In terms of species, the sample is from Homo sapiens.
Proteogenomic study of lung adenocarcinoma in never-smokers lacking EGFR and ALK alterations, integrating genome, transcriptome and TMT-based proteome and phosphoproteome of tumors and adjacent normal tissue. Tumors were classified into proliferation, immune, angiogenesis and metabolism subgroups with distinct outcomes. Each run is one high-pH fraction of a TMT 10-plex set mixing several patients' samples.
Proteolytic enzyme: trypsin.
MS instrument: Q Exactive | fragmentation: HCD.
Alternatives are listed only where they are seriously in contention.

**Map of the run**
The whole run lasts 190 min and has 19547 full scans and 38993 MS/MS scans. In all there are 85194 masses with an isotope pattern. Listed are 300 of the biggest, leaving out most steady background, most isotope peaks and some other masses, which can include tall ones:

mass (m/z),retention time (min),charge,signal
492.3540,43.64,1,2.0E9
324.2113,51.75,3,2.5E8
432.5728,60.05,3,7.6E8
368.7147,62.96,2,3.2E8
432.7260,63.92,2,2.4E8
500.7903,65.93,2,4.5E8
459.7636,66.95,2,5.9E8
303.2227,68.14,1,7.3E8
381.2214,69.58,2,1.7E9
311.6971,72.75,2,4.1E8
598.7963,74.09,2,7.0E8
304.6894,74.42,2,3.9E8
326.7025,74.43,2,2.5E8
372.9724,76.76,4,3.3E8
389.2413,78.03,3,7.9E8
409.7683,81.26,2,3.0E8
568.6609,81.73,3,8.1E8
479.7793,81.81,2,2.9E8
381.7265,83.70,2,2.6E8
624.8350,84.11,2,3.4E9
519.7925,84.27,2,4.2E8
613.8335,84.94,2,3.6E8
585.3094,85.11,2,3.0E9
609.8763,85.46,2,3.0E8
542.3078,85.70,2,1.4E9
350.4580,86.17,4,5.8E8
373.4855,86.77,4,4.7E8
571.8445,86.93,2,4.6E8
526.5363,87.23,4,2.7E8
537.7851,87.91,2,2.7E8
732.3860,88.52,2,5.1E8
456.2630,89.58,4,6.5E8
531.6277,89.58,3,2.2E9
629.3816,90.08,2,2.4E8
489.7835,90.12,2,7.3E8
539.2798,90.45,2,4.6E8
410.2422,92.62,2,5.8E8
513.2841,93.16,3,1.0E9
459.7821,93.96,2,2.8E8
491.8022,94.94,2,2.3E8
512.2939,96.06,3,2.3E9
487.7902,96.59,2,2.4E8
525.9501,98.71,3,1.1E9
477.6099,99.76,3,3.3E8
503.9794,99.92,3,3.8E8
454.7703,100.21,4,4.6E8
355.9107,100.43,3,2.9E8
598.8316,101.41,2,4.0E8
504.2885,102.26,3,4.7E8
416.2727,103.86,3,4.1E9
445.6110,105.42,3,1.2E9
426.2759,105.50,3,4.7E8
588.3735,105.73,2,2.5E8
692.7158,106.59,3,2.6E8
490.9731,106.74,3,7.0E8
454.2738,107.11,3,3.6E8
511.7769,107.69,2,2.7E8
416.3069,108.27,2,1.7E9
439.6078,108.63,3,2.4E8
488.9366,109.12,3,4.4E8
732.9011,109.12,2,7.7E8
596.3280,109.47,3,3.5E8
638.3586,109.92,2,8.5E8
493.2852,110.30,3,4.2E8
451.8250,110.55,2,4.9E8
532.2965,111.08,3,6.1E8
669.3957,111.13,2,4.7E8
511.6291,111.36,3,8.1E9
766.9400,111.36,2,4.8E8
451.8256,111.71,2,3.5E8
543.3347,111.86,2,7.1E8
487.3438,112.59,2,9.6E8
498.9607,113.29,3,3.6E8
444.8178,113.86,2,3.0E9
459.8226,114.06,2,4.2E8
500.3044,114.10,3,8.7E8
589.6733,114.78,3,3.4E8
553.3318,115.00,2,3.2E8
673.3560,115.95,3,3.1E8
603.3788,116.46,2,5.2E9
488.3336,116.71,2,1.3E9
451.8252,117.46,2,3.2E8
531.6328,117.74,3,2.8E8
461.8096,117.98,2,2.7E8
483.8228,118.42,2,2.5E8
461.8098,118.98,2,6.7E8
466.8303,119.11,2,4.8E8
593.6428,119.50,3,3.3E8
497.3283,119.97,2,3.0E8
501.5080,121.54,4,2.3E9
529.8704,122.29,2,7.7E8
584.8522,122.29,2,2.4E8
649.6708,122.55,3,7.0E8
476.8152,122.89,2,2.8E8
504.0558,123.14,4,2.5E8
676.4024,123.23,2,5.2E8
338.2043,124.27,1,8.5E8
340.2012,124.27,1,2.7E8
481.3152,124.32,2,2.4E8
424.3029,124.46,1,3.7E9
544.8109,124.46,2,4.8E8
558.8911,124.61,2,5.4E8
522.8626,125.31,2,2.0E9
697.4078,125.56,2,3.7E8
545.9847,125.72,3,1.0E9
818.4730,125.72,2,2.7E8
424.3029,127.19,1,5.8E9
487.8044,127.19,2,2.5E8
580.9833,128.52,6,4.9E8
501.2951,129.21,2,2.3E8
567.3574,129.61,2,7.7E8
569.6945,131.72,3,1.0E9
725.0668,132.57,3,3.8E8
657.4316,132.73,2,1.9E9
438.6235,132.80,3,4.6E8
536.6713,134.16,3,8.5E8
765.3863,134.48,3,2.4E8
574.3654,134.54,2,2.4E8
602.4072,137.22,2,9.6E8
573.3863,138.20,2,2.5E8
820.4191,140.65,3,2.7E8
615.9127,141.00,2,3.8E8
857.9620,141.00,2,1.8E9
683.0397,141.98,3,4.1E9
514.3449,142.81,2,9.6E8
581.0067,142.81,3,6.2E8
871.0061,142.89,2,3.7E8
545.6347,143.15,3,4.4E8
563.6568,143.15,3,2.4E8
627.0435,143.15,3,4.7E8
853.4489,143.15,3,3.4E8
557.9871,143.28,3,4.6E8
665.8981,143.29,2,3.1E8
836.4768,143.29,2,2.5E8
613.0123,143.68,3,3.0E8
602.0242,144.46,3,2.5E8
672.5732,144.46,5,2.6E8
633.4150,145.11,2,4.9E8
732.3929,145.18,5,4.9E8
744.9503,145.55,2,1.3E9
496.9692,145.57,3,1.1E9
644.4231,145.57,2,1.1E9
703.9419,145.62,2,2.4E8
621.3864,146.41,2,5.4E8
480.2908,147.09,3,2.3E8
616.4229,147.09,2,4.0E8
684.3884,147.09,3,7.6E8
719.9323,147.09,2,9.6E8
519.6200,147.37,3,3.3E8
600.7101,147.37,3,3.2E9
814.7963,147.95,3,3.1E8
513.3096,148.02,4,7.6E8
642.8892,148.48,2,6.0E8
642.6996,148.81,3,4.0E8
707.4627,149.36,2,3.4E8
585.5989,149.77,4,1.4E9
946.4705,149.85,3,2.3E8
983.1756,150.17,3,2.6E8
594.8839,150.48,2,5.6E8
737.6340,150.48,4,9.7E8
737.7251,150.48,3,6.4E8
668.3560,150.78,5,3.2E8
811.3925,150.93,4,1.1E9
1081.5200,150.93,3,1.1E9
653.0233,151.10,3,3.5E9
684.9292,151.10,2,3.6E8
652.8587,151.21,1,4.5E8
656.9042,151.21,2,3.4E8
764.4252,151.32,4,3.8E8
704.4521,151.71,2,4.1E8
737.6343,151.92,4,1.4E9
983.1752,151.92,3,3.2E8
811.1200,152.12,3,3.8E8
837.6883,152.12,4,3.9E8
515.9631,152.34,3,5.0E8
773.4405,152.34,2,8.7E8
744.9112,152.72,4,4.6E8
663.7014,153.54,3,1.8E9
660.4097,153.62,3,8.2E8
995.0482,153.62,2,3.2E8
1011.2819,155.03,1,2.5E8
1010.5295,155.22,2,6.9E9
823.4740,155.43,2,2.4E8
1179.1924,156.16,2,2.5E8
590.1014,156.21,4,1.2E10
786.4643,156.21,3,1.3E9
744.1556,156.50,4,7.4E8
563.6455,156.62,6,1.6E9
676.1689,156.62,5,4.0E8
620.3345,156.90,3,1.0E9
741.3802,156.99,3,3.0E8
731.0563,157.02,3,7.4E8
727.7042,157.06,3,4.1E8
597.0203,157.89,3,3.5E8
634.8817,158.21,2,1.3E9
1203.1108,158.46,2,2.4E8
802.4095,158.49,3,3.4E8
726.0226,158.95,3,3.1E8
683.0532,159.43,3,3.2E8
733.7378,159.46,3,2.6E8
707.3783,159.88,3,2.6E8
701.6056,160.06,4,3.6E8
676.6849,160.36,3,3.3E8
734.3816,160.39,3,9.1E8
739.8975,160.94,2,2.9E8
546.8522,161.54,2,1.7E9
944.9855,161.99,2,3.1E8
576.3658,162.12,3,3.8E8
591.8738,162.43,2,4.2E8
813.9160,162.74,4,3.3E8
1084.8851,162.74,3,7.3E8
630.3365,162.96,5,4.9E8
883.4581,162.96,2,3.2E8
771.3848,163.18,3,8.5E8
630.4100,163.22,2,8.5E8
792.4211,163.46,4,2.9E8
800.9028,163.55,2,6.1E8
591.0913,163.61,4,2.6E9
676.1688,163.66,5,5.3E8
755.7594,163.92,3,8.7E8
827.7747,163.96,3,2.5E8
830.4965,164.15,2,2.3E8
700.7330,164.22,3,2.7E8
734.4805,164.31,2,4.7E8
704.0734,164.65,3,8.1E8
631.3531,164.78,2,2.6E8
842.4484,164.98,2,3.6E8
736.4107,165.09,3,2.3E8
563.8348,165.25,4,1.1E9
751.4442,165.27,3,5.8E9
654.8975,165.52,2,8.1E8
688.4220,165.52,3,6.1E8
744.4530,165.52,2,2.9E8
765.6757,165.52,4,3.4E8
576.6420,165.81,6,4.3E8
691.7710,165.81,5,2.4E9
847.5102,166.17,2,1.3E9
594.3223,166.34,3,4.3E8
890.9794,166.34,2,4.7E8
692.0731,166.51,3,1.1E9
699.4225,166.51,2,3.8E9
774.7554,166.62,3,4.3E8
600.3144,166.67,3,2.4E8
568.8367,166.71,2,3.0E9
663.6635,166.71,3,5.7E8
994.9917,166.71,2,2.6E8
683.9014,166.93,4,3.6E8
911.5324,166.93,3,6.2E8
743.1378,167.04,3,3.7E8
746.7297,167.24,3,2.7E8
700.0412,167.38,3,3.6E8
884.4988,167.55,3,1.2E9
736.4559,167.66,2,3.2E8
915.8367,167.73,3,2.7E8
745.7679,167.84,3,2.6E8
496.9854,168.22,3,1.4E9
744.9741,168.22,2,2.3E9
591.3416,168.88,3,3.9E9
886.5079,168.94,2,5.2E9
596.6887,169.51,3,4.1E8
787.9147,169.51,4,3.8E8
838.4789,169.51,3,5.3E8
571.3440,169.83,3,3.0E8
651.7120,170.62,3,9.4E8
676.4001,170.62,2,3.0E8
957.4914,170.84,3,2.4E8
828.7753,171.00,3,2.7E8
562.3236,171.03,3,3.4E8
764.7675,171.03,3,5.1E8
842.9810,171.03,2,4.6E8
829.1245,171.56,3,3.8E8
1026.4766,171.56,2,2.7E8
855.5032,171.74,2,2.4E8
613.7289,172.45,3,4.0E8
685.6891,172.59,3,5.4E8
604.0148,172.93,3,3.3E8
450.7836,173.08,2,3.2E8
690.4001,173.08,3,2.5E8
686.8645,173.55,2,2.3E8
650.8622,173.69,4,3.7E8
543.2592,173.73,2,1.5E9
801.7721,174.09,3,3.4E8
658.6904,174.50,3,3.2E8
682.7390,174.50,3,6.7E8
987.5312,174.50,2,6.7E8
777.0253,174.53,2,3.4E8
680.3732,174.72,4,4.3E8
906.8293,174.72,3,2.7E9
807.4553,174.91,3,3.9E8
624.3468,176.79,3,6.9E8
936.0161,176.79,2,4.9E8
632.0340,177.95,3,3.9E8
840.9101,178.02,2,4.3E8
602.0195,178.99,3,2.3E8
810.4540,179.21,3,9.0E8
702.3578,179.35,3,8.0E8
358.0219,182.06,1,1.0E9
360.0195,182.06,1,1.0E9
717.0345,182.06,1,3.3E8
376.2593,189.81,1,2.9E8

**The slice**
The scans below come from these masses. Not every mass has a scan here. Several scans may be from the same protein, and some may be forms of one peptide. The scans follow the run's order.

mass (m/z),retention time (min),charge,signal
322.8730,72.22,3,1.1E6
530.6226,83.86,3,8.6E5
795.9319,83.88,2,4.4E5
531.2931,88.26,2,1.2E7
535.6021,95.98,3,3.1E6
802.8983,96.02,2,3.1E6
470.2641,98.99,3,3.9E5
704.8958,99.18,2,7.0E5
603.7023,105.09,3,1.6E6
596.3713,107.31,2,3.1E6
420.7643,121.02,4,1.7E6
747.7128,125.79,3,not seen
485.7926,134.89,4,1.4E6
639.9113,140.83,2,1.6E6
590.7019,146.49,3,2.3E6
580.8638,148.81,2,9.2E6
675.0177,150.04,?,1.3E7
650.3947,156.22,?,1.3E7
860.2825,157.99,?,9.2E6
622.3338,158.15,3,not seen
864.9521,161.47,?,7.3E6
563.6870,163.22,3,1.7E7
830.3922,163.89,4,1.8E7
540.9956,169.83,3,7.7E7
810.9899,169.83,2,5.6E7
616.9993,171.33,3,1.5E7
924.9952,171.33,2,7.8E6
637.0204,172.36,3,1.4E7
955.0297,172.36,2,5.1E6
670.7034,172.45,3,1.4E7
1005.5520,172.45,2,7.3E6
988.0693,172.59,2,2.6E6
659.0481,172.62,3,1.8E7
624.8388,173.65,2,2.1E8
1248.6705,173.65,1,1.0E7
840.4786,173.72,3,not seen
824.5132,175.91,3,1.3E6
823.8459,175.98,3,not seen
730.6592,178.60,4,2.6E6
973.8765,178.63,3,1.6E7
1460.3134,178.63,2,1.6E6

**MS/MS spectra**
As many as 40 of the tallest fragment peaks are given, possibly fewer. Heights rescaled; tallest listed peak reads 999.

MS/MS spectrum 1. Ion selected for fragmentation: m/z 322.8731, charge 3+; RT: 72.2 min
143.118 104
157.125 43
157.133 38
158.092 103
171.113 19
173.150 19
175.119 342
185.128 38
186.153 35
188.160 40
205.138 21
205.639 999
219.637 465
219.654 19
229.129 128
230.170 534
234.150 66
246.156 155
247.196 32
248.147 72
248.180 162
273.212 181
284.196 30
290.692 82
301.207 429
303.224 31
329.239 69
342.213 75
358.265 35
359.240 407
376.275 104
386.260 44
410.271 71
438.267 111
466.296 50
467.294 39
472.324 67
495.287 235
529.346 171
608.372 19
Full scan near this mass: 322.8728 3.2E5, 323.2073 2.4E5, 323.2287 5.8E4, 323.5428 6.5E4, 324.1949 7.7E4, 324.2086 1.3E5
Labelled peaks: 175.119 -> y1, 246.156 -> y2, 359.240 -> y3, 472.324 -> y4, 529.346 -> y5, 301.207 -> b1, 438.267 -> b2, 219.637 -> b2++, 495.287 -> b3, 248.147 -> b3++, 608.372 -> b4, 158.092 -> y1-NH3, 229.129 -> y2-NH3, 342.213 -> y3-NH3, 273.212 -> a1, 410.271 -> a2, 467.294 -> a3, 143.118 -> int GI-CO, 157.133 -> int LA-CO, 171.113 -> int GI, 185.128 -> int LA, 284.196 -> int GIL, 230.170 -> cleaved tag
Peptide candidates: {"(tmt)-AHGILAR": "confident"}

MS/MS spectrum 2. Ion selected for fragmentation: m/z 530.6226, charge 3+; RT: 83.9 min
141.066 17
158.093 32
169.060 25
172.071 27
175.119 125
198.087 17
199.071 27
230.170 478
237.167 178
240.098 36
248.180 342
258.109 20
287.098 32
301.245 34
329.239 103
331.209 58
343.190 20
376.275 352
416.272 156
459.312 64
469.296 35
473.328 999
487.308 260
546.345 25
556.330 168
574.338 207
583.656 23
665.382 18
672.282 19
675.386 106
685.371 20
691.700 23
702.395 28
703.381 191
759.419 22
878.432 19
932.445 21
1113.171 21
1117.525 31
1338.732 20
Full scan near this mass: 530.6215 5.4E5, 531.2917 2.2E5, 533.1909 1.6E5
Labelled peaks: 376.275 -> y1, 473.328 -> y2, 237.167 -> y2++, 702.395 -> y5, 759.419 -> y6, 329.239 -> b1, 416.272 -> b2, 487.308 -> b3, 574.338 -> b4, 703.381 -> b5, 1117.525 -> b10, 343.190 -> y5-NH3++, 469.296 -> b3-H2O, 556.330 -> b4-H2O, 685.371 -> b5-H2O, 301.245 -> a1, 459.312 -> a3, 546.345 -> a4, 675.386 -> a5, 172.071 -> int GGG, 240.098 -> int EQ-H2O, 258.109 -> int EQ, 287.098 -> int GGGD, 230.170 -> cleaved tag
Peptide candidates: {"(tmt)-VSASEQGGGDPK(tmt)": "confident"}

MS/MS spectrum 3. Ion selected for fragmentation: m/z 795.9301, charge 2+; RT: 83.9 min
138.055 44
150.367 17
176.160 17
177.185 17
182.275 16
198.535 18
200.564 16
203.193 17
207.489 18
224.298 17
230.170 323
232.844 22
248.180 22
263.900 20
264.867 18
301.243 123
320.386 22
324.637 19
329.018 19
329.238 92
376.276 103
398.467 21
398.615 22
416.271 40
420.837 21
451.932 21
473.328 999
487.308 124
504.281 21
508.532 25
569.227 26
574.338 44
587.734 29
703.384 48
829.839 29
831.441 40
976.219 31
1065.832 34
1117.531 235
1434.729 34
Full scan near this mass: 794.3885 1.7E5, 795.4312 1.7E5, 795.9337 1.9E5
Labelled peaks: 376.276 -> y1, 473.328 -> y2, 329.238 -> b1, 416.271 -> b2, 487.308 -> b3, 574.338 -> b4, 703.384 -> b5, 831.441 -> b6, 1117.531 -> b10, 301.243 -> a1, 230.170 -> cleaved tag
Peptide candidates: {"(tmt)-VSASEQGGGDPK(tmt) via the M+1 peak": "confident"}

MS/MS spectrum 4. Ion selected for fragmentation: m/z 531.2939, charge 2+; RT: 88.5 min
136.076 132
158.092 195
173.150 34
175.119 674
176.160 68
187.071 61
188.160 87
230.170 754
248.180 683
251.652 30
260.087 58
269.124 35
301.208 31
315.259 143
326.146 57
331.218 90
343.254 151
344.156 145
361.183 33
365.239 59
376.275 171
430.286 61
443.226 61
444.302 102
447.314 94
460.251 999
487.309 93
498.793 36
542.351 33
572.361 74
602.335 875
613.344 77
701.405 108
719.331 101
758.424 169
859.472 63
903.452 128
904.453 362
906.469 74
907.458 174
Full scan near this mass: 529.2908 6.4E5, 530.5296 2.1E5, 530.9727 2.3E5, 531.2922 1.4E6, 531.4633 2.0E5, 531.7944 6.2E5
Labelled peaks: 175.119 -> y1, 361.183 -> y3, 460.251 -> y4, 719.331 -> y7, 343.254 -> b1, 430.286 -> b2, 487.309 -> b3, 602.335 -> b4, 701.405 -> b5, 758.424 -> b6, 158.092 -> y1-NH3, 344.156 -> y3-NH3, 443.226 -> y4-NH3, 315.259 -> a1, 187.071 -> int GE, 260.087 -> int SGD, 230.170 -> cleaved tag
Peptide candidates: {"(tmt)-LSGDVGER": "confident"}

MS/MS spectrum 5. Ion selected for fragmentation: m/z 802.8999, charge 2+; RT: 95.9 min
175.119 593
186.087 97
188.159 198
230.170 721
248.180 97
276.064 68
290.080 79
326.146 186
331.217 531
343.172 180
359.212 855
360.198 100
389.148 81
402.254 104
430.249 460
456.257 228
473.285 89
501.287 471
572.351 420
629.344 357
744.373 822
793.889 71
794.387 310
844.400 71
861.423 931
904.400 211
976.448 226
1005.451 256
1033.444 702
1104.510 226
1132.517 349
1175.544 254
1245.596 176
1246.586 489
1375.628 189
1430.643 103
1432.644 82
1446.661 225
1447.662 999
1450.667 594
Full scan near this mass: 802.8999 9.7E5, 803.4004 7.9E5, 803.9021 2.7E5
Labelled peaks: 175.119 -> y1, 360.198 -> y3, 473.285 -> y4, 572.351 -> y5, 861.423 -> y7, 976.448 -> y8, 1104.510 -> y9, 1175.544 -> y10, 1246.586 -> y11, 359.212 -> b1, 430.249 -> b2, 501.287 -> b3, 629.344 -> b4, 744.373 -> b5, 904.400 -> b6, 1033.444 -> b7, 1132.517 -> b8, 1245.596 -> b9, 343.172 -> y3-NH3, 456.257 -> y4-NH3, 844.400 -> y7-NH3, 331.217 -> a1, 402.254 -> a2, 1005.451 -> a7, 793.889 -> precursor-H2O++, 794.387 -> precursor-NH3++, 186.087 -> int GQ, 276.064 -> int DC(cam), 290.080 -> int C(cam)E, 389.148 -> int C(cam)EV, 230.170 -> cleaved tag
Peptide candidates: {"(tmt)-EAAQDC(cam)EVLGQR": "confident"}

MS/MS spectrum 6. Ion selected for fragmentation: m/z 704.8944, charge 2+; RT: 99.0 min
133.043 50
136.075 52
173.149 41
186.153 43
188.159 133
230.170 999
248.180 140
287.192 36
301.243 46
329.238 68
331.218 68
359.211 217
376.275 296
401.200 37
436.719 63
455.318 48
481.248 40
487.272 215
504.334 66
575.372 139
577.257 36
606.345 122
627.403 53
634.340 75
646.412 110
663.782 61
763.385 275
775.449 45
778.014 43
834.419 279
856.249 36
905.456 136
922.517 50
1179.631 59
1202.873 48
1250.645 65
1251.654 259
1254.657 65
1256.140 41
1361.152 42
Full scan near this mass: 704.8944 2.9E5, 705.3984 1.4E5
Labelled peaks: 376.275 -> y1, 504.334 -> y2, 575.372 -> y3, 646.412 -> y4, 775.449 -> y5, 922.517 -> y6, 359.211 -> b1, 487.272 -> b2, 634.340 -> b3, 763.385 -> b4, 834.419 -> b5, 905.456 -> b6, 331.218 -> a1, 606.345 -> a3, 230.170 -> cleaved tag
Peptide candidates: {"(tmt)-EQFEAAQK(tmt)": "confident"}

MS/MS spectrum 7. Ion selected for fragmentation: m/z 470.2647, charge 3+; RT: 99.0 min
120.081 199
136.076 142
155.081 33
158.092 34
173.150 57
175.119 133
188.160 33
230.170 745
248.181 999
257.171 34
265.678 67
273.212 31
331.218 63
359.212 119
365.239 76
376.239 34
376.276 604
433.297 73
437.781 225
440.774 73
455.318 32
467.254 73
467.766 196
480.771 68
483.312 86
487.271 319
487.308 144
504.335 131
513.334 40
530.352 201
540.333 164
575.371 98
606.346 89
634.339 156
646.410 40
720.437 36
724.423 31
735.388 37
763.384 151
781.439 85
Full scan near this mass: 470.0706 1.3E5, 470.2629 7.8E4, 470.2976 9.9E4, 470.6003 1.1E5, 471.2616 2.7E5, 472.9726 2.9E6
The same neutral mass as scan 6, in a different charge state and at about the same time. Shared peaks include scan 6's b1, b2, b3, b4, y1, y2, y3 and y4.
Labelled peaks: 376.276 -> y1, 504.335 -> y2, 575.371 -> y3, 646.410 -> y4, 359.212 -> b1, 487.271 -> b2, 634.339 -> b3, 763.384 -> b4, 487.308 -> y2-NH3, 331.218 -> a1, 606.346 -> a3, 735.388 -> a4, 120.081 -> imm(F), 230.170 -> cleaved tag
Peptide candidates: {"(tmt)-EQFEAAQK(tmt)": "confident"}

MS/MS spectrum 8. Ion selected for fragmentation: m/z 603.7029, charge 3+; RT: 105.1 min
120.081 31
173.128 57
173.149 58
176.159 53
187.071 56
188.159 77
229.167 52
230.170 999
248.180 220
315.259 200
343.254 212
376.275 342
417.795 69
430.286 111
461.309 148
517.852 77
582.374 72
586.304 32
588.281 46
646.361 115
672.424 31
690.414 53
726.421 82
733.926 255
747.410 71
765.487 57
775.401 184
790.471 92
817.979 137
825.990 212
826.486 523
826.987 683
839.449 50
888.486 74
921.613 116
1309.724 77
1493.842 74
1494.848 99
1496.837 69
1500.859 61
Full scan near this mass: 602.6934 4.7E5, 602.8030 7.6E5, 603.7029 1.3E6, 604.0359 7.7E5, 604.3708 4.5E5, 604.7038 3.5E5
Labelled peaks: 376.275 -> y1, 417.795 -> y3++, 921.613 -> y4, 461.309 -> y4++, 517.852 -> y5++, 582.374 -> y6++, 690.414 -> y8++, 733.926 -> y9++, 343.254 -> b1, 430.286 -> b2, 646.361 -> b4, 775.401 -> b5, 888.486 -> b6, 315.259 -> a1, 747.410 -> a5, 230.170 -> cleaved tag
Peptide candidates: {"(tmt)-ISSEEISTK(tmt)K(tmt)": "confident"}

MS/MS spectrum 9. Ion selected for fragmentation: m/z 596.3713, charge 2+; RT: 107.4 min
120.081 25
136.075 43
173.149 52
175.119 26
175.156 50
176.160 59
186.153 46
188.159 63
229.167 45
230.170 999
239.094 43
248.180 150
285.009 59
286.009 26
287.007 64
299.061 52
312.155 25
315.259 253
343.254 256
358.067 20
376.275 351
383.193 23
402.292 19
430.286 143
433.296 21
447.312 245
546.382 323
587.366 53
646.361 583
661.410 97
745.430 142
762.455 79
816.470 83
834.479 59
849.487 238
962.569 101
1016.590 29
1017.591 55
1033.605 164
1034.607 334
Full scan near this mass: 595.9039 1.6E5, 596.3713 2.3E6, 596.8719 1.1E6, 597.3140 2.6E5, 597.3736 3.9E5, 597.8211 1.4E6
Labelled peaks: 376.275 -> y1, 447.312 -> y2, 546.382 -> y3, 661.410 -> y4, 762.455 -> y5, 849.487 -> y6, 343.254 -> b1, 430.286 -> b2, 646.361 -> b4, 745.430 -> b5, 816.470 -> b6, 315.259 -> a1, 402.292 -> a2, 587.366 -> precursor-H2O++, 230.170 -> cleaved tag
Peptide candidates: {"(tmt)-LSTDVAK(tmt)": "confident"}

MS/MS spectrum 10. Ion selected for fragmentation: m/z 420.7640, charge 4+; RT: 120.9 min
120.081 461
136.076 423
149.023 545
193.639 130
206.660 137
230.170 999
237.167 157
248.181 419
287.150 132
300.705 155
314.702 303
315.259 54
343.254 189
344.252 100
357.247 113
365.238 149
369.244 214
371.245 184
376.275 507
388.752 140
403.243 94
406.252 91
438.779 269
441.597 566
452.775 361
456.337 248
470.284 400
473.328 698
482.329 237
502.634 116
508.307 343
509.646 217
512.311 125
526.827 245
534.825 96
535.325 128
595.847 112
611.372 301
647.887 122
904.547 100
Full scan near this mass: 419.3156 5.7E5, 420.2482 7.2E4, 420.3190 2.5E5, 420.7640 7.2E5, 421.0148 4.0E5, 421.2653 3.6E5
Labelled peaks: 376.275 -> y1, 473.328 -> y2, 237.167 -> y2++, 388.752 -> y4++, 470.284 -> y5++, 526.827 -> y6++, 647.887 -> y8++, 193.639 -> b1++, 314.702 -> b3++, 371.245 -> b4++, 904.547 -> b5, 452.775 -> b5++, 403.243 -> b7+++, 482.329 -> b2-NH3, 611.372 -> b3-NH3, 595.847 -> b7-NH3++, 120.081 -> imm(F), 136.076 -> imm(Y), 230.170 -> cleaved tag
Peptide candidates: {"(tmt)-RLELYFRPK(tmt)": "confident"}

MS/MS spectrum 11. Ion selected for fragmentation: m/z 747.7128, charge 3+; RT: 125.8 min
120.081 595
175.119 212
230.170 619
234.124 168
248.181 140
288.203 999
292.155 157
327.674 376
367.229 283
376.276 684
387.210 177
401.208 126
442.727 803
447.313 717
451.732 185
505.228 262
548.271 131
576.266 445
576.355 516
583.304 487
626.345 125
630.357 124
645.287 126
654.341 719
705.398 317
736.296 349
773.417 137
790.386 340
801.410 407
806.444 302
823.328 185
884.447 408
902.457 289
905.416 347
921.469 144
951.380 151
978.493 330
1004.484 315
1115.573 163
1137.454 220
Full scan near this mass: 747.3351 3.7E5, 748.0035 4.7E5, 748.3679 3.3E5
Labelled peaks: -
Peptide candidates: unknown

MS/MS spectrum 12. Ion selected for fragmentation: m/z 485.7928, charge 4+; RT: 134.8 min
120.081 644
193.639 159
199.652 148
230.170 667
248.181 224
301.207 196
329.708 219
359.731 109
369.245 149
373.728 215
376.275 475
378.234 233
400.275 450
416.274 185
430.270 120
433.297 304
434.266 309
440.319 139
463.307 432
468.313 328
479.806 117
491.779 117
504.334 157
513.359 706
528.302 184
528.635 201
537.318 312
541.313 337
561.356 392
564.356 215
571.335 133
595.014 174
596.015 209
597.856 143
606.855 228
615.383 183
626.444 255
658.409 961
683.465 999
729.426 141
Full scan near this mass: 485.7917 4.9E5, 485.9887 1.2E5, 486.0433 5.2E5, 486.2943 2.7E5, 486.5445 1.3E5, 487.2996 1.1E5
Labelled peaks: 376.275 -> y1, 463.307 -> y2, 564.356 -> y3, 434.266 -> y5++, 491.779 -> y6++, 541.313 -> y7++, 597.856 -> y8++, 193.639 -> b1++, 373.728 -> b4++, 430.270 -> b5++, 479.806 -> b6++, 537.318 -> b7++, 468.313 -> b2-NH3, 615.383 -> b3-NH3, 729.426 -> b4-NH3, 606.855 -> b8-NH3++, 120.081 -> imm(F), 230.170 -> cleaved tag
Peptide candidates: {"(tmt)-RVFNIVDRFTSK(tmt)": "confident"}

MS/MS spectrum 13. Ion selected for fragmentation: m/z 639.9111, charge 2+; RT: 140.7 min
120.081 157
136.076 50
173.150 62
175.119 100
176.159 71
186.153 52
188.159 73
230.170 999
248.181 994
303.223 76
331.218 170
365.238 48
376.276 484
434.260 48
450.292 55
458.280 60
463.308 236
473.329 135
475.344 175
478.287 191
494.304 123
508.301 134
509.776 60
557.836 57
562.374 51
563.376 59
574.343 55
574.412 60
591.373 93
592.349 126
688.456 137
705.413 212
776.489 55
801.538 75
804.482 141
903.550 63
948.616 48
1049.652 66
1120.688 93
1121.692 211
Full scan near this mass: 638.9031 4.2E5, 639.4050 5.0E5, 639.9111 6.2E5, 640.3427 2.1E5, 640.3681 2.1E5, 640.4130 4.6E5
Labelled peaks: 376.276 -> y1, 475.344 -> y2, 574.412 -> y3, 688.456 -> y4, 801.538 -> y5, 948.616 -> y6, 331.218 -> b1, 478.287 -> b2, 591.373 -> b3, 705.413 -> b4, 804.482 -> b5, 903.550 -> b6, 303.223 -> a1, 450.292 -> a2, 563.376 -> a3, 776.489 -> a5, 120.081 -> imm(F), 230.170 -> cleaved tag
Peptide candidates: {"(tmt)-TFINVVK(tmt)": "confident"}

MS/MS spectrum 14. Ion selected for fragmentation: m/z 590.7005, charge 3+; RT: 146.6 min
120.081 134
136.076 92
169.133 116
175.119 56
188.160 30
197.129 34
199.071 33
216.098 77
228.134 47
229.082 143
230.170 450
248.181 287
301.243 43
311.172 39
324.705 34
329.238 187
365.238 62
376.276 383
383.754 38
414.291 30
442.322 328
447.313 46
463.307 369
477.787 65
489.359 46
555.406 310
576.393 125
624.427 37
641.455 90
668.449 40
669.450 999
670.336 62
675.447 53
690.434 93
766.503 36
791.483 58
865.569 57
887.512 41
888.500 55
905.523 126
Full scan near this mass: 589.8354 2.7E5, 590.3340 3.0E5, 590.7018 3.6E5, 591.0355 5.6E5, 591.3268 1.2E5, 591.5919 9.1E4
Labelled peaks: 376.276 -> y1, 463.307 -> y2, 576.393 -> y3, 690.434 -> y4, 791.483 -> y5, 905.523 -> y6, 329.238 -> b1, 442.322 -> b2, 555.406 -> b3, 669.450 -> b4, 766.503 -> b5, 865.569 -> b6, 887.512 -> y6-H2O, 888.500 -> y6-NH3, 301.243 -> a1, 641.455 -> a4, 169.133 -> int PV-CO, 197.129 -> int PV, 216.098 -> int NT, 228.134 -> int LN, 311.172 -> int NPV, 230.170 -> cleaved tag
Peptide candidates: {"(tmt)-VILNPVNTNLSK(tmt)": "confident"}

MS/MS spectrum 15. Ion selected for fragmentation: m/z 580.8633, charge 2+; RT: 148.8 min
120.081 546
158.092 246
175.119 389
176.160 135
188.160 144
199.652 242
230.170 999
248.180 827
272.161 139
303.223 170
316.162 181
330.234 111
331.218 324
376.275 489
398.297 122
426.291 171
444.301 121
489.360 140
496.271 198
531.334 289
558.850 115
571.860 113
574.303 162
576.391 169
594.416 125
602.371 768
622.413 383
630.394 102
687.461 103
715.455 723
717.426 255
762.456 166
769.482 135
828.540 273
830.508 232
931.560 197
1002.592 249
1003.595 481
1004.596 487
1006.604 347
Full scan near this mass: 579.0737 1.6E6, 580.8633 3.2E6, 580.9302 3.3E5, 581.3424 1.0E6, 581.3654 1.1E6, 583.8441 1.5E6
Labelled peaks: 175.119 -> y1, 630.394 -> y6, 717.426 -> y7, 830.508 -> y8, 331.218 -> b1, 444.301 -> b2, 531.334 -> b3, 602.371 -> b4, 715.455 -> b5, 828.540 -> b6, 158.092 -> y1-NH3, 316.162 -> y3-NH3, 426.291 -> b2-H2O, 303.223 -> a1, 687.461 -> a5, 571.860 -> precursor-H2O++, 272.161 -> int LSA, 230.170 -> cleaved tag
Peptide candidates: {"(tmt)-TLSALLTGR": "confident"}

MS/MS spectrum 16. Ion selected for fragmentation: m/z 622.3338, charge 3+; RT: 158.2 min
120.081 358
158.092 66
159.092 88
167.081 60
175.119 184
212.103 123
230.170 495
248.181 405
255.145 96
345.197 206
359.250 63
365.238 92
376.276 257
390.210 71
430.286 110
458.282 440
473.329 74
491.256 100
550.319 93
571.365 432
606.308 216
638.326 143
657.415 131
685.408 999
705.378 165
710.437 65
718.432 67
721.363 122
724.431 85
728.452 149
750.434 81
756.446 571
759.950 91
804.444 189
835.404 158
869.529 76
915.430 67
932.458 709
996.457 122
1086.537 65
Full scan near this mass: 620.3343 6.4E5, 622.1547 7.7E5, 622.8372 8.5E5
Labelled peaks: 175.119 -> y1, 390.210 -> y3, 491.256 -> y4, 638.326 -> y5, 996.457 -> y8, 345.197 -> b1, 458.282 -> b2, 571.365 -> b3, 685.408 -> b4, 756.446 -> b5, 869.529 -> b6, 158.092 -> y1-NH3, 721.363 -> y6-CH4SO, 835.404 -> y7-CH4SO, 932.458 -> y8-CH4SO, 430.286 -> a2, 657.415 -> a4, 728.452 -> a5, 212.103 -> int PN, 120.081 -> imm(F), 230.170 -> cleaved tag
Peptide candidates: {"(tmt)-DLLNALPNM(ox)FTNTR": "confident"}

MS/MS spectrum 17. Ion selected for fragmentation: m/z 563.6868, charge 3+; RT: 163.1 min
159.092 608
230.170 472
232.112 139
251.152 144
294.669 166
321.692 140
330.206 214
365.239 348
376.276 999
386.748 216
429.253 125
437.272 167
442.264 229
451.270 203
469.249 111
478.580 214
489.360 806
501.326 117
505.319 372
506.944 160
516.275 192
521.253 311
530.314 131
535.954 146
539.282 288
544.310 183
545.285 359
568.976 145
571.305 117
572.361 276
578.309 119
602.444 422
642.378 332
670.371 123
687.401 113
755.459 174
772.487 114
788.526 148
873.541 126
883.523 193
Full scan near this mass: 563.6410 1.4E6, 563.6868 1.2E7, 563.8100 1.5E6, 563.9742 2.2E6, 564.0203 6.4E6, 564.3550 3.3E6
Labelled peaks: 376.276 -> y1, 489.360 -> y2, 602.444 -> y3, 788.526 -> y4, 251.152 -> b2++, 294.669 -> b3++, 687.401 -> b4, 451.270 -> b6++, 544.310 -> b7++, 571.305 -> b3-NH3, 670.371 -> b4-NH3, 883.523 -> b6-H2O, 442.264 -> b6-H2O++, 159.092 -> imm(W), 230.170 -> cleaved tag
Peptide candidates: {"(tmt)-RDSVLTWLLK(tmt)": "confident"}

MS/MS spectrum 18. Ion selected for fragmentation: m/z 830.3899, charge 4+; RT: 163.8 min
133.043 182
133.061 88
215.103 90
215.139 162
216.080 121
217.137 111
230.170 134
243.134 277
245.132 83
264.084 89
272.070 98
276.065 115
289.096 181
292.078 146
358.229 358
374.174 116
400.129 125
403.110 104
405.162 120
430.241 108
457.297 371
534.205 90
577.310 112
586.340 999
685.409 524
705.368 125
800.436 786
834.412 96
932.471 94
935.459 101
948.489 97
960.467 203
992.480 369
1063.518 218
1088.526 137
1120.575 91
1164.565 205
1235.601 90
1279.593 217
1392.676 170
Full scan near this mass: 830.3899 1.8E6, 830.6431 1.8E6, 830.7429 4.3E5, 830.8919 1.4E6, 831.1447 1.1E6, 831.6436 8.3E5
Labelled peaks: 358.229 -> b1, 457.297 -> b2, 586.340 -> b3, 685.409 -> b4, 800.436 -> b5, 960.467 -> b6, 1088.526 -> b7, 430.241 -> y4-CH4SO, 577.310 -> y5-CH4SO, 705.368 -> y6-CH4SO, 834.412 -> y7-CH4SO, 935.459 -> y8-CH4SO, 992.480 -> y9-CH4SO, 1063.518 -> y10-CH4SO, 1164.565 -> y11-CH4SO, 1279.593 -> y12-CH4SO, 1392.676 -> y13-CH4SO, 932.471 -> a6, 215.103 -> int VD, 215.139 -> int LE-CO, 217.137 -> int ML-CO, 243.134 -> int LE, 245.132 -> int ML, 264.084 -> int C(cam)M-CO, 276.065 -> int DC(cam), 289.096 -> int C(cam)Q, 292.078 -> int C(cam)M, 374.174 -> int MLE, 405.162 -> int C(cam)ML, 534.205 -> int C(cam)MLE, 133.043 -> imm(C(cam)), 230.170 -> cleaved tag
Peptide candidates: {"(tmt)-QVEVDC(cam)QQC(cam)MLEILDTAGTEQFTAM(ox)R": "leaning", "(tmt)-QVEVDC(cam)QQC(cam)M(ox)LEILDTAGTEQFTAMR": "doubtful"}
The site of the modification is ambiguous.

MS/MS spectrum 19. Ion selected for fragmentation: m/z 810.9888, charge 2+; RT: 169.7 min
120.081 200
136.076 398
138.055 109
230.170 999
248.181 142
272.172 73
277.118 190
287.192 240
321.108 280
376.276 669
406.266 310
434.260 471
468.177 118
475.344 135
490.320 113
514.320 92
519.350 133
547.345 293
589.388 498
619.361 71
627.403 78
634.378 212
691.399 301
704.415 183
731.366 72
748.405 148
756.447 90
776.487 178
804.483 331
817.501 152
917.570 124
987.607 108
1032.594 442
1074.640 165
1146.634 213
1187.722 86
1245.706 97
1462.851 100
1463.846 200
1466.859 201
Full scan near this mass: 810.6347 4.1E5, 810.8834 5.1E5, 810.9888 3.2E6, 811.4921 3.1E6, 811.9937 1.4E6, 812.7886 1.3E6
Labelled peaks: 376.276 -> y1, 475.344 -> y2, 589.388 -> y3, 704.415 -> y4, 817.501 -> y5, 987.607 -> y7, 1074.640 -> y8, 1187.722 -> y9, 287.192 -> b1, 434.260 -> b2, 547.345 -> b3, 634.378 -> b4, 691.399 -> b5, 804.483 -> b6, 917.570 -> b7, 1032.594 -> b8, 1146.634 -> b9, 1245.706 -> b10, 406.266 -> a2, 519.350 -> a3, 776.487 -> a6, 120.081 -> imm(F), 230.170 -> cleaved tag
Peptide candidates: {"(tmt)-GFLSGLLDNVK(tmt)": "confident"}

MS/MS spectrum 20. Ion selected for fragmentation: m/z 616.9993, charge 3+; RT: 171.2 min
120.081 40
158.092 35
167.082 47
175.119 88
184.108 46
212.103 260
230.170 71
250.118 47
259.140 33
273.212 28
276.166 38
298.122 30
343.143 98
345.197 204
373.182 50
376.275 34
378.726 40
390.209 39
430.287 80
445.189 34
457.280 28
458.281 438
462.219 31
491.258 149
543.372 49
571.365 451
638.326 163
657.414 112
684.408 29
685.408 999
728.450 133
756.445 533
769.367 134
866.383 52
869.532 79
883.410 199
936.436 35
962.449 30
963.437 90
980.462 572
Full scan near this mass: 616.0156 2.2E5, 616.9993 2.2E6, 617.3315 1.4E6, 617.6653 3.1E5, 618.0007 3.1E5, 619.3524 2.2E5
Against scan 16, the neutral mass is about 16.00 Da lighter. Recurring here: scan 16's b3, b4, b5, b6, y1, y3, y4 and y5. Moved by the same mass: scan 16's y8 to 980.462.
Labelled peaks: 175.119 -> y1, 276.166 -> y2, 390.209 -> y3, 491.258 -> y4, 638.326 -> y5, 769.367 -> y6, 883.410 -> y7, 980.462 -> y8, 345.197 -> b1, 458.281 -> b2, 571.365 -> b3, 685.408 -> b4, 756.445 -> b5, 869.532 -> b6, 158.092 -> y1-NH3, 259.140 -> y2-NH3, 373.182 -> y3-NH3, 866.383 -> y7-NH3, 962.449 -> y8-H2O, 963.437 -> y8-NH3, 430.287 -> a2, 543.372 -> a3, 657.414 -> a4, 728.450 -> a5, 184.108 -> int PN-CO, 212.103 -> int PN, 343.143 -> int PNM, 120.081 -> imm(F), 230.170 -> cleaved tag
Peptide candidates: {"(tmt)-DLLNALPNMFTNTR": "confident"}

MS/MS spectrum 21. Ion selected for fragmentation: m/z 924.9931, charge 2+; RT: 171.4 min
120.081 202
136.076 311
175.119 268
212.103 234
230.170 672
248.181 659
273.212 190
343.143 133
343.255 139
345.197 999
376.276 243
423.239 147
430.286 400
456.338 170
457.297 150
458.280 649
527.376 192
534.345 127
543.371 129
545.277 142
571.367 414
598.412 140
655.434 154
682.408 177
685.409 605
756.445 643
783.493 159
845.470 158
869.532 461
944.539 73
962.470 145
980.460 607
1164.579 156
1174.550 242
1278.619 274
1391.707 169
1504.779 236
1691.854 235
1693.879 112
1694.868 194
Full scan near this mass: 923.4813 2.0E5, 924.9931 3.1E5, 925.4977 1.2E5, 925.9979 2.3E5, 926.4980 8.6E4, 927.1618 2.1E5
The same neutral mass as scan 20, at another charge and at about the same time. Recurring here: scan 20's b1, b2, b3, b4, b5, b6, y1 and y8.
Labelled peaks: 175.119 -> y1, 980.460 -> y8, 1164.579 -> y10, 1278.619 -> y11, 1391.707 -> y12, 1504.779 -> y13, 345.197 -> b1, 458.280 -> b2, 571.367 -> b3, 685.409 -> b4, 756.445 -> b5, 869.532 -> b6, 430.286 -> a2, 543.371 -> a3, 212.103 -> int PN, 343.143 -> int PNM, 120.081 -> imm(F), 230.170 -> cleaved tag
Peptide candidates: {"(tmt)-DLLNALPNMFTNTR": "confident"}

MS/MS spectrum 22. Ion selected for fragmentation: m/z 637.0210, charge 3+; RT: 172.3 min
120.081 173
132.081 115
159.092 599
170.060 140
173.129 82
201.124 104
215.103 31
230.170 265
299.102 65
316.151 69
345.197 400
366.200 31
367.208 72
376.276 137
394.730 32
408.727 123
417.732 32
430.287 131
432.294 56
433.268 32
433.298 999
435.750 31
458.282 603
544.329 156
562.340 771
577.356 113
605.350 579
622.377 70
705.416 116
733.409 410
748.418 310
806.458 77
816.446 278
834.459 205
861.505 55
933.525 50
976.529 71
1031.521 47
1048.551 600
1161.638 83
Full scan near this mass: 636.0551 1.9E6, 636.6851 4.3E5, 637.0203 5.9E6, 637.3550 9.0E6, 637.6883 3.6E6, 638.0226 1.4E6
Labelled peaks: 376.276 -> y1, 433.298 -> y2, 562.340 -> y3, 748.418 -> y4, 861.505 -> y5, 976.529 -> y6, 345.197 -> b1, 458.282 -> b2, 605.350 -> b3, 733.409 -> b4, 834.459 -> b5, 933.525 -> b6, 1048.551 -> b7, 1161.638 -> b8, 544.329 -> y3-H2O, 366.200 -> y4-NH3++, 816.446 -> b5-H2O, 1031.521 -> b7-NH3, 430.287 -> a2, 577.356 -> a3, 705.416 -> a4, 806.458 -> a5, 173.129 -> int TV-CO, 201.124 -> int TV, 215.103 -> int VD, 316.151 -> int TVD, 120.081 -> imm(F), 159.092 -> imm(W), 230.170 -> cleaved tag
Peptide candidates: {"(tmt)-DIFQTVDLWEGK(tmt)": "confident"}

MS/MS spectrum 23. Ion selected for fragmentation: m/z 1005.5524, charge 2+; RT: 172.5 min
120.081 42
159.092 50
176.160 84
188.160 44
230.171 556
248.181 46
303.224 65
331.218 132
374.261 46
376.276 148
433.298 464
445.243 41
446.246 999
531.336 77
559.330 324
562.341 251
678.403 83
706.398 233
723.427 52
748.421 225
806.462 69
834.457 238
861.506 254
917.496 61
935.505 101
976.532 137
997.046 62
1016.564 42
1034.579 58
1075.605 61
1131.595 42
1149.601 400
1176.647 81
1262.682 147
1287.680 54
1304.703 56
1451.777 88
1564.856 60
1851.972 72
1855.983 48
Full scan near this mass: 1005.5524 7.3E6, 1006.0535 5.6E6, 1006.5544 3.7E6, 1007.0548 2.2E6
Against scan 22, this peptide measures about 101.05 Da heavier. The peaks in common include that scan's y1, y2, y3, y4, y5 and y6. Moved by the same mass: scan 22's b1 to 446.246 (b2 here), b2 to 559.330 (b3 here), b3 to 706.398 (b4 here), b4 to 834.457 (b5 here), b5 to 935.505 (b6 here).
Labelled peaks: 376.276 -> y1, 433.298 -> y2, 562.341 -> y3, 748.421 -> y4, 861.506 -> y5, 976.532 -> y6, 1075.605 -> y7, 1176.647 -> y8, 1304.703 -> y9, 1451.777 -> y10, 1564.856 -> y11, 331.218 -> b1, 446.246 -> b2, 559.330 -> b3, 706.398 -> b4, 834.457 -> b5, 935.505 -> b6, 1034.579 -> b7, 1149.601 -> b8, 1262.682 -> b9, 1287.680 -> y9-NH3, 917.496 -> b6-H2O, 1016.564 -> b7-H2O, 1131.595 -> b8-H2O, 303.224 -> a1, 531.336 -> a3, 678.403 -> a4, 806.462 -> a5, 997.046 -> precursor-NH3++, 120.081 -> imm(F), 159.092 -> imm(W), 230.171 -> cleaved tag
Peptide candidates: {"(tmt)-TDIFQTVDLWEGK(tmt)": "confident"}

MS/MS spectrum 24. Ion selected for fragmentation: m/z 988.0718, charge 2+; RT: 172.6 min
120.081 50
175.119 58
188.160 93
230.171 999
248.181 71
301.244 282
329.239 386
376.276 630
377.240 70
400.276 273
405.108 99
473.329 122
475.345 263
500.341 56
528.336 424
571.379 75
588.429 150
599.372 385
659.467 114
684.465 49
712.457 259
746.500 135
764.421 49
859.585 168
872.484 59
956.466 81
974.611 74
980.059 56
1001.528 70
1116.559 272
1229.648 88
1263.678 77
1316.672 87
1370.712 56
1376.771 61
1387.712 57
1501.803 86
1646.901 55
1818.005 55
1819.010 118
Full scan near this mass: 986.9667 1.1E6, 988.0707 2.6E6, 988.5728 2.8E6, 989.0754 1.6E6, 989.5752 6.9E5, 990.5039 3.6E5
Labelled peaks: 376.276 -> y1, 475.345 -> y2, 588.429 -> y3, 659.467 -> y4, 746.500 -> y5, 859.585 -> y6, 974.611 -> y7, 1263.678 -> y9, 1376.771 -> y10, 1646.901 -> y13, 329.239 -> b1, 400.276 -> b2, 528.336 -> b3, 599.372 -> b4, 712.457 -> b5, 872.484 -> b6, 1001.528 -> b7, 1116.559 -> b8, 1229.648 -> b9, 1316.672 -> b10, 1387.712 -> b11, 301.244 -> a1, 500.341 -> a3, 571.379 -> a4, 684.465 -> a5, 405.108 -> int C(cam)ED, 230.171 -> cleaved tag
Peptide candidates: {"(tmt)-VAQALC(cam)EDLSALVK(tmt)": "confident"}

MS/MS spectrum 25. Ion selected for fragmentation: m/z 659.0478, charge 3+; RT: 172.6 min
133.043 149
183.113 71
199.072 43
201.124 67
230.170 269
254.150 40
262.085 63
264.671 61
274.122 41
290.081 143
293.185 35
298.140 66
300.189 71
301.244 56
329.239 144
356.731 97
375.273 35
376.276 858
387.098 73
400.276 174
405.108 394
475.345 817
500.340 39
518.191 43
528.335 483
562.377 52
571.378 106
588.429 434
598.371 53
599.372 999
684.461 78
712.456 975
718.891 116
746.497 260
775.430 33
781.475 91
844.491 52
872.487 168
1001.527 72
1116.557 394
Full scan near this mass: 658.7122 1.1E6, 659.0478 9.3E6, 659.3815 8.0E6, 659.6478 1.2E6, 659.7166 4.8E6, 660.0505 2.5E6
Same neutral mass as scan 24, at another charge and at about the same time. Shared peaks include that scan's b5, b6, b7, b8, y1, y2, y3 and y5.
Labelled peaks: 376.276 -> y1, 475.345 -> y2, 588.429 -> y3, 746.497 -> y5, 329.239 -> b1, 400.276 -> b2, 528.335 -> b3, 599.372 -> b4, 712.456 -> b5, 872.487 -> b6, 1001.527 -> b7, 1116.557 -> b8, 301.244 -> a1, 500.340 -> a3, 571.378 -> a4, 684.461 -> a5, 844.491 -> a6, 183.113 -> int LS-H2O, 201.124 -> int LS, 262.085 -> int C(cam)E-CO, 274.122 -> int LC(cam), 290.081 -> int C(cam)E, 387.098 -> int C(cam)ED-H2O, 405.108 -> int C(cam)ED, 518.191 -> int LC(cam)ED, 133.043 -> imm(C(cam)), 230.170 -> cleaved tag
Peptide candidates: {"(tmt)-VAQALC(cam)EDLSALVK(tmt)": "confident"}

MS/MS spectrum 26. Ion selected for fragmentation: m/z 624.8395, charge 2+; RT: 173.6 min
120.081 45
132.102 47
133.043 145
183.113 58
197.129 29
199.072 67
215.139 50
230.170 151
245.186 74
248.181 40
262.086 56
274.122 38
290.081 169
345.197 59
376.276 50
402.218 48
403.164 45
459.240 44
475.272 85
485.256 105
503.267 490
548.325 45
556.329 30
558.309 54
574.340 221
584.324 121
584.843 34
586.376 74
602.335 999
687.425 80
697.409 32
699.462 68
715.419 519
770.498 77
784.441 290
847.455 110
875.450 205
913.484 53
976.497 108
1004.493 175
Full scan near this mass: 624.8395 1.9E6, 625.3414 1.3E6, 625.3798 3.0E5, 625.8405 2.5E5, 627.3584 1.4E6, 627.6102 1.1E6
Labelled peaks: 132.102 -> y1, 245.186 -> y2, 847.455 -> y7, 345.197 -> b1, 402.218 -> b2, 503.267 -> b3, 602.335 -> b4, 715.419 -> b5, 875.450 -> b6, 1004.493 -> b7, 485.256 -> b3-H2O, 584.324 -> b4-H2O, 697.409 -> b5-H2O, 475.272 -> a3, 574.340 -> a4, 687.425 -> a5, 976.497 -> a7, 262.086 -> int C(cam)E-CO, 274.122 -> int LC(cam), 290.081 -> int C(cam)E, 403.164 -> int LC(cam)E, 133.043 -> imm(C(cam)), 230.170 -> cleaved tag
Peptide candidates: {"(tmt)-DGTVLC(cam)ELI": "confident"}

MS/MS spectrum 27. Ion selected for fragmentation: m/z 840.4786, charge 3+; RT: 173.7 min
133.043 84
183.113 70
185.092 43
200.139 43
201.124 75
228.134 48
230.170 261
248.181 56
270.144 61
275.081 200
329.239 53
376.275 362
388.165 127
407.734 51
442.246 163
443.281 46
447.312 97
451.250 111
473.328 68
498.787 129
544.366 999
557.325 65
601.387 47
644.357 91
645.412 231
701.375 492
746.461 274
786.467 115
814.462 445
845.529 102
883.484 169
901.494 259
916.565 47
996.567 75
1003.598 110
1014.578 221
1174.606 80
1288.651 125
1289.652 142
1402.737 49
Labelled peaks: 376.275 -> y1, 447.312 -> y2, 544.366 -> y3, 645.412 -> y4, 746.461 -> y5, 845.529 -> y6, 916.565 -> y7, 1003.598 -> y8, 329.239 -> b1, 443.281 -> b2, 557.325 -> b3, 644.357 -> b4, 701.375 -> b5, 814.462 -> b6, 901.494 -> b7, 1014.578 -> b8, 1174.606 -> b9, 1288.651 -> b10, 883.484 -> b7-H2O, 996.567 -> b8-H2O, 786.467 -> a6, 183.113 -> int IS-H2O, 200.139 -> int NL-CO, 201.124 -> int IS, 228.134 -> int NL, 270.144 -> int TPA, 275.081 -> int C(cam)N, 388.165 -> int LC(cam)N, 133.043 -> imm(C(cam)), 230.170 -> cleaved tag, 1289.652 -> b10 isotope
Peptide candidates: {"(tmt)-VNNSGISLC(cam)NLISAVTTPAK(tmt) via the M+2 peak": "confident"}

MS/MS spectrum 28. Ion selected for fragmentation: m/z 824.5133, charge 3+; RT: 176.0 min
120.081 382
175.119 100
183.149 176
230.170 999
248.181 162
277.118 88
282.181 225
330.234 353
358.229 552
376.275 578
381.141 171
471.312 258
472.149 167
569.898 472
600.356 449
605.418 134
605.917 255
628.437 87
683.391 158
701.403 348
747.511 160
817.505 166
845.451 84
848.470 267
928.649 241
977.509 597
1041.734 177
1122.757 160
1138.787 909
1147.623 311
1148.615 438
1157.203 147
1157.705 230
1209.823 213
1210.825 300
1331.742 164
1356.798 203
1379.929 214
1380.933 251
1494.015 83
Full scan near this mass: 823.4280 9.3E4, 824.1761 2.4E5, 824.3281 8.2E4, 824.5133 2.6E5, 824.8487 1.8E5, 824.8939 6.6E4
Labelled peaks: 376.275 -> y1, 928.649 -> y6, 1041.734 -> y7, 1138.787 -> y8, 569.898 -> y8++, 1209.823 -> y9, 605.418 -> y9++, 1379.929 -> y11, 358.229 -> b1, 471.312 -> b2, 600.356 -> b3, 701.403 -> b4, 848.470 -> b5, 977.509 -> b6, 1147.623 -> b8, 1331.742 -> b10, 628.437 -> y3-NH3, 683.391 -> b4-H2O, 330.234 -> a1, 277.118 -> int FE, 282.181 -> int LAP, 120.081 -> imm(F), 230.170 -> cleaved tag, 605.917 -> y9++ isotope, 1210.825 -> y9 isotope, 1380.933 -> y11 isotope
Peptide candidates: {"(tmt)-QLETFELGLAPIAVILRK(tmt) via the M+2 peak": "confident"}

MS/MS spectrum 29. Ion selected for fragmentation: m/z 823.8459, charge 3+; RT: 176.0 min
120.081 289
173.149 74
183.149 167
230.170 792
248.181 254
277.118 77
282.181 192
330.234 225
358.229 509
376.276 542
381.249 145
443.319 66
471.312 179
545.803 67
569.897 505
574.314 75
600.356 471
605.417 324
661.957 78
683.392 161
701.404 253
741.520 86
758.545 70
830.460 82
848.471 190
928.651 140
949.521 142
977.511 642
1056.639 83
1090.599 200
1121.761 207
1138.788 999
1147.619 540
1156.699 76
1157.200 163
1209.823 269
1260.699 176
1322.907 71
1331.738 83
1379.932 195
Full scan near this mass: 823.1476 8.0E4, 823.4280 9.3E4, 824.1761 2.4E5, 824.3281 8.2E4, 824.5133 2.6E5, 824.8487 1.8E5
Labelled peaks: 376.276 -> y1, 758.545 -> y4, 928.651 -> y6, 1138.788 -> y8, 569.897 -> y8++, 1209.823 -> y9, 605.417 -> y9++, 1322.907 -> y10, 661.957 -> y10++, 1379.932 -> y11, 358.229 -> b1, 471.312 -> b2, 600.356 -> b3, 701.404 -> b4, 848.471 -> b5, 977.511 -> b6, 1090.599 -> b7, 1147.619 -> b8, 1260.699 -> b9, 1331.738 -> b10, 741.520 -> y4-NH3, 1121.761 -> y8-NH3, 683.392 -> b4-H2O, 830.460 -> b5-H2O, 330.234 -> a1, 443.319 -> a2, 949.521 -> a6, 277.118 -> int FE, 282.181 -> int LAP, 381.249 -> int PIAV, 120.081 -> imm(F), 230.170 -> cleaved tag
Peptide candidates: {"(tmt)-QLETFELGLAPIAVILRK(tmt)": "confident"}

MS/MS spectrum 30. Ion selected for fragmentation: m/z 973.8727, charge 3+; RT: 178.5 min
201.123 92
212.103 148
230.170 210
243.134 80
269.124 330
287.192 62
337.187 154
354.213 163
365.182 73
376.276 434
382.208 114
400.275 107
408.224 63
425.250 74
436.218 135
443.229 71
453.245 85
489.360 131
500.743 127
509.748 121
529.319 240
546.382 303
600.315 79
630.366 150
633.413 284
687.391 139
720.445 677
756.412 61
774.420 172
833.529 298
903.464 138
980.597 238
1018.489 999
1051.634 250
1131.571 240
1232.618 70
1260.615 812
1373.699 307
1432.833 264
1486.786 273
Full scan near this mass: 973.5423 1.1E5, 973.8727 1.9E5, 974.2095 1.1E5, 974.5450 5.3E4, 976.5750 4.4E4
Labelled peaks: 376.276 -> y1, 489.360 -> y2, 546.382 -> y3, 633.413 -> y4, 720.445 -> y5, 833.529 -> y6, 980.597 -> y7, 1051.634 -> y8, 1432.833 -> y12, 287.192 -> b1, 400.275 -> b2, 529.319 -> b3, 630.366 -> b4, 687.391 -> b5, 774.420 -> b6, 903.464 -> b7, 1018.489 -> b8, 1131.571 -> b9, 1260.615 -> b10, 1373.699 -> b11, 1486.786 -> b12, 756.412 -> b6-H2O, 1232.618 -> a10, 201.123 -> int IS, 212.103 -> int PN, 243.134 -> int IE, 269.124 -> int PNG, 382.208 -> int LPNG, 453.245 -> int PNGLA, 600.315 -> int PNGLAF, 230.170 -> cleaved tag
Peptide candidates: {"(tmt)-GIETGSEDLEILPNGLAFISSGLK(tmt) via the M+1 peak": "leaning", "(tmt)-GIETGSEDLEILPN(deam)GLAFISSGLK(tmt)": "doubtful"}
The extra dalton could be deamidation or an isotope peak.

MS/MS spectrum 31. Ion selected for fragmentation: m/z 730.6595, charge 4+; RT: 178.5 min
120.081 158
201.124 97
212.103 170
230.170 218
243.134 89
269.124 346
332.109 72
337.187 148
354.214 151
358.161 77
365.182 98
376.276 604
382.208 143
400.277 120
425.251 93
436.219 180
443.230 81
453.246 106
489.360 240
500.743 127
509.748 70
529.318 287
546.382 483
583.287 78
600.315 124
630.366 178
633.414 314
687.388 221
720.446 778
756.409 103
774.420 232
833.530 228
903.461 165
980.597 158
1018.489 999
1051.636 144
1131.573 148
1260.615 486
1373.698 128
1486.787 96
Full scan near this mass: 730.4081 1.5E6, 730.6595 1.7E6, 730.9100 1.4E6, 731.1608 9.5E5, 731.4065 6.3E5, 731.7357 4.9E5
Labelled peaks: 376.276 -> y1, 489.360 -> y2, 546.382 -> y3, 633.414 -> y4, 720.446 -> y5, 833.530 -> y6, 980.597 -> y7, 1051.636 -> y8, 400.277 -> b2, 529.318 -> b3, 630.366 -> b4, 687.388 -> b5, 774.420 -> b6, 903.461 -> b7, 1018.489 -> b8, 1131.573 -> b9, 1260.615 -> b10, 1373.698 -> b11, 1486.787 -> b12, 756.409 -> b6-H2O, 201.124 -> int IS, 212.103 -> int PN, 243.134 -> int IE, 269.124 -> int PNG, 332.109 -> int SED, 358.161 -> int EDL, 382.208 -> int LPNG, 453.246 -> int PNGLA, 600.315 -> int PNGLAF, 120.081 -> imm(F), 230.170 -> cleaved tag
Peptide candidates: {"(tmt)-GIETGSEDLEILPNGLAFISSGLK(tmt) via the M+1 peak": "fairly confident"}

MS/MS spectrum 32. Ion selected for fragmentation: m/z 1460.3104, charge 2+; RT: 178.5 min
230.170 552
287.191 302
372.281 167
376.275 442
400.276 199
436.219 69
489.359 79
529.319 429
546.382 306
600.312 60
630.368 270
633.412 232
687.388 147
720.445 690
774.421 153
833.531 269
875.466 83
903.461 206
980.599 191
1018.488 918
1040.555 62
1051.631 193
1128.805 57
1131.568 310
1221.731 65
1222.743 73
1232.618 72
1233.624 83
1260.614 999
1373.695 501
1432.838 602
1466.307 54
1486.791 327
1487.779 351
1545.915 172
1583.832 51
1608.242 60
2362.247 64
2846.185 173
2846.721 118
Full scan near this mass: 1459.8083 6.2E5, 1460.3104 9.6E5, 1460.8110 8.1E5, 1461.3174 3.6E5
Labelled peaks: 376.275 -> y1, 489.359 -> y2, 546.382 -> y3, 633.412 -> y4, 720.445 -> y5, 833.531 -> y6, 980.599 -> y7, 1051.631 -> y8, 1221.731 -> y10, 1432.838 -> y12, 1545.915 -> y13, 287.191 -> b1, 400.276 -> b2, 529.319 -> b3, 630.368 -> b4, 687.388 -> b5, 774.421 -> b6, 903.461 -> b7, 1018.488 -> b8, 1131.568 -> b9, 1260.614 -> b10, 1373.695 -> b11, 1486.791 -> b12, 1583.832 -> b13, 372.281 -> a2, 875.466 -> a7, 1232.618 -> a10, 600.312 -> int PNGLAF, 230.170 -> cleaved tag, 1222.743 -> y10 isotope, 1233.624 -> a10 isotope
Peptide candidates: {"(tmt)-GIETGSEDLEILPNGLAFISSGLK(tmt) via the M+1 peak": "confident"}

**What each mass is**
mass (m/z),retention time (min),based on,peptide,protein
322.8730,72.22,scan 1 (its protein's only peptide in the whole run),(tmt)-AHGILAR,ATF1 (rests on one peptide)
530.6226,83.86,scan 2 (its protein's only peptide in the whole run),(tmt)-VSASEQGGGDPK(tmt),SUCO (rests on one peptide)
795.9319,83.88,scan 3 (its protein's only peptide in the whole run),(tmt)-VSASEQGGGDPK(tmt) via the M+1 peak,SUCO (rests on one peptide)
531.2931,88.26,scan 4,(tmt)-LSGDVGER,KIF13B
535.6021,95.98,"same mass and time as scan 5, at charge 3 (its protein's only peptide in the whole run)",(tmt)-EAAQDC(cam)EVLGQR,TBXAS1 (rests on one peptide)
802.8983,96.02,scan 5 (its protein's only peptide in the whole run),(tmt)-EAAQDC(cam)EVLGQR,TBXAS1 (rests on one peptide)
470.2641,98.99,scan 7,(tmt)-EQFEAAQK(tmt),DLG5
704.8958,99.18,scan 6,(tmt)-EQFEAAQK(tmt),DLG5
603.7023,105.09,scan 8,(tmt)-ISSEEISTK(tmt)K(tmt),DST
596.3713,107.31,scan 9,(tmt)-LSTDVAK(tmt),DST
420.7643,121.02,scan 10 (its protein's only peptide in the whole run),(tmt)-RLELYFRPK(tmt),GTF3C5 (rests on one peptide)
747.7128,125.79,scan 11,unknown,-
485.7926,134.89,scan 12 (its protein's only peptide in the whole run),(tmt)-RVFNIVDRFTSK(tmt),LTN1 (rests on one peptide)
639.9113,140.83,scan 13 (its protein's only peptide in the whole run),(tmt)-TFINVVK(tmt),SLC25A15 (rests on one peptide)
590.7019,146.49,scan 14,(tmt)-VILNPVNTNLSK(tmt),KIF13B
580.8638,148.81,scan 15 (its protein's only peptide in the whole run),(tmt)-TLSALLTGR,ARHGEF40 (rests on one peptide)
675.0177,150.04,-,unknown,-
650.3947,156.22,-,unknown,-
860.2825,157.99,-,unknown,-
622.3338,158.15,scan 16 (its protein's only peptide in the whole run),(tmt)-DLLNALPNM(ox)FTNTR,SEC24B (rests on one peptide)
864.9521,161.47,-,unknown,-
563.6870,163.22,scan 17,(tmt)-RDSVLTWLLK(tmt),KIF13B (or a close relative)
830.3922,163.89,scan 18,(tmt)-QVEVDC(cam)QQC(cam)MLEILDTAGTEQFTAM(ox)R (site uncertain),RAP1A
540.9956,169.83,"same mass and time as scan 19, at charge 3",(tmt)-GFLSGLLDNVK(tmt),TIMM44
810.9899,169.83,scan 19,(tmt)-GFLSGLLDNVK(tmt),TIMM44
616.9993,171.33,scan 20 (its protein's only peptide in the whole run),(tmt)-DLLNALPNMFTNTR,SEC24B (rests on one peptide)
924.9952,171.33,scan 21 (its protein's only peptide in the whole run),(tmt)-DLLNALPNMFTNTR,SEC24B (rests on one peptide)
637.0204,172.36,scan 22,(tmt)-DIFQTVDLWEGK(tmt),TAGLN2 (or a close relative)
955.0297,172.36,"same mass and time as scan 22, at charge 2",(tmt)-DIFQTVDLWEGK(tmt),TAGLN2 (or a close relative)
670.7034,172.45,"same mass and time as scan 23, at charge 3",(tmt)-TDIFQTVDLWEGK(tmt),TAGLN2 (or a close relative)
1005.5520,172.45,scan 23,(tmt)-TDIFQTVDLWEGK(tmt),TAGLN2 (or a close relative)
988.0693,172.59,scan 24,(tmt)-VAQALC(cam)EDLSALVK(tmt),DST
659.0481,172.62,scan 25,(tmt)-VAQALC(cam)EDLSALVK(tmt),DST
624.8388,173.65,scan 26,(tmt)-DGTVLC(cam)ELI,TAGLN2
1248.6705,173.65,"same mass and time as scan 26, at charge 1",(tmt)-DGTVLC(cam)ELI,TAGLN2
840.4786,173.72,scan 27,(tmt)-VNNSGISLC(cam)NLISAVTTPAK(tmt) via the M+2 peak,DST
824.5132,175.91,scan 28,(tmt)-QLETFELGLAPIAVILRK(tmt) via the M+2 peak,DST
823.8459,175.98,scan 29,(tmt)-QLETFELGLAPIAVILRK(tmt),DST
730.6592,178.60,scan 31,(tmt)-GIETGSEDLEILPNGLAFISSGLK(tmt) via the M+1 peak,PON1
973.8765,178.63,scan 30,(tmt)-GIETGSEDLEILPNGLAFISSGLK(tmt) via the M+1 peak (uncertain),PON1
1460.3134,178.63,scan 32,(tmt)-GIETGSEDLEILPNGLAFISSGLK(tmt) via the M+1 peak,PON1

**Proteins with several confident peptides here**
- Scans 4, 14 and 17: 3 peptides of Kinesin-like protein KIF13B (KIF13B, Q9NQT8). These scans cover residues 35-46, 306-315 and 840-847 of its 1826 residues. 1 of the peptides could also come from a close relative.
- Scans 8, 9, 24, 25, 27, 28 and 29: 5 peptides of Dystonin (DST, Q03001). These scans cover residues 1476-1485, 3434-3451, 4431-4450, 4795-4808 and 5706-5712 of its 7570 residues.
- Scans 22, 23 and 26: 3 peptides of Transgelin-2 (TAGLN2, P37802). These scans cover residues 58-66 and 108-120 of its 199 residues. 2 of the peptides could also come from a close relative.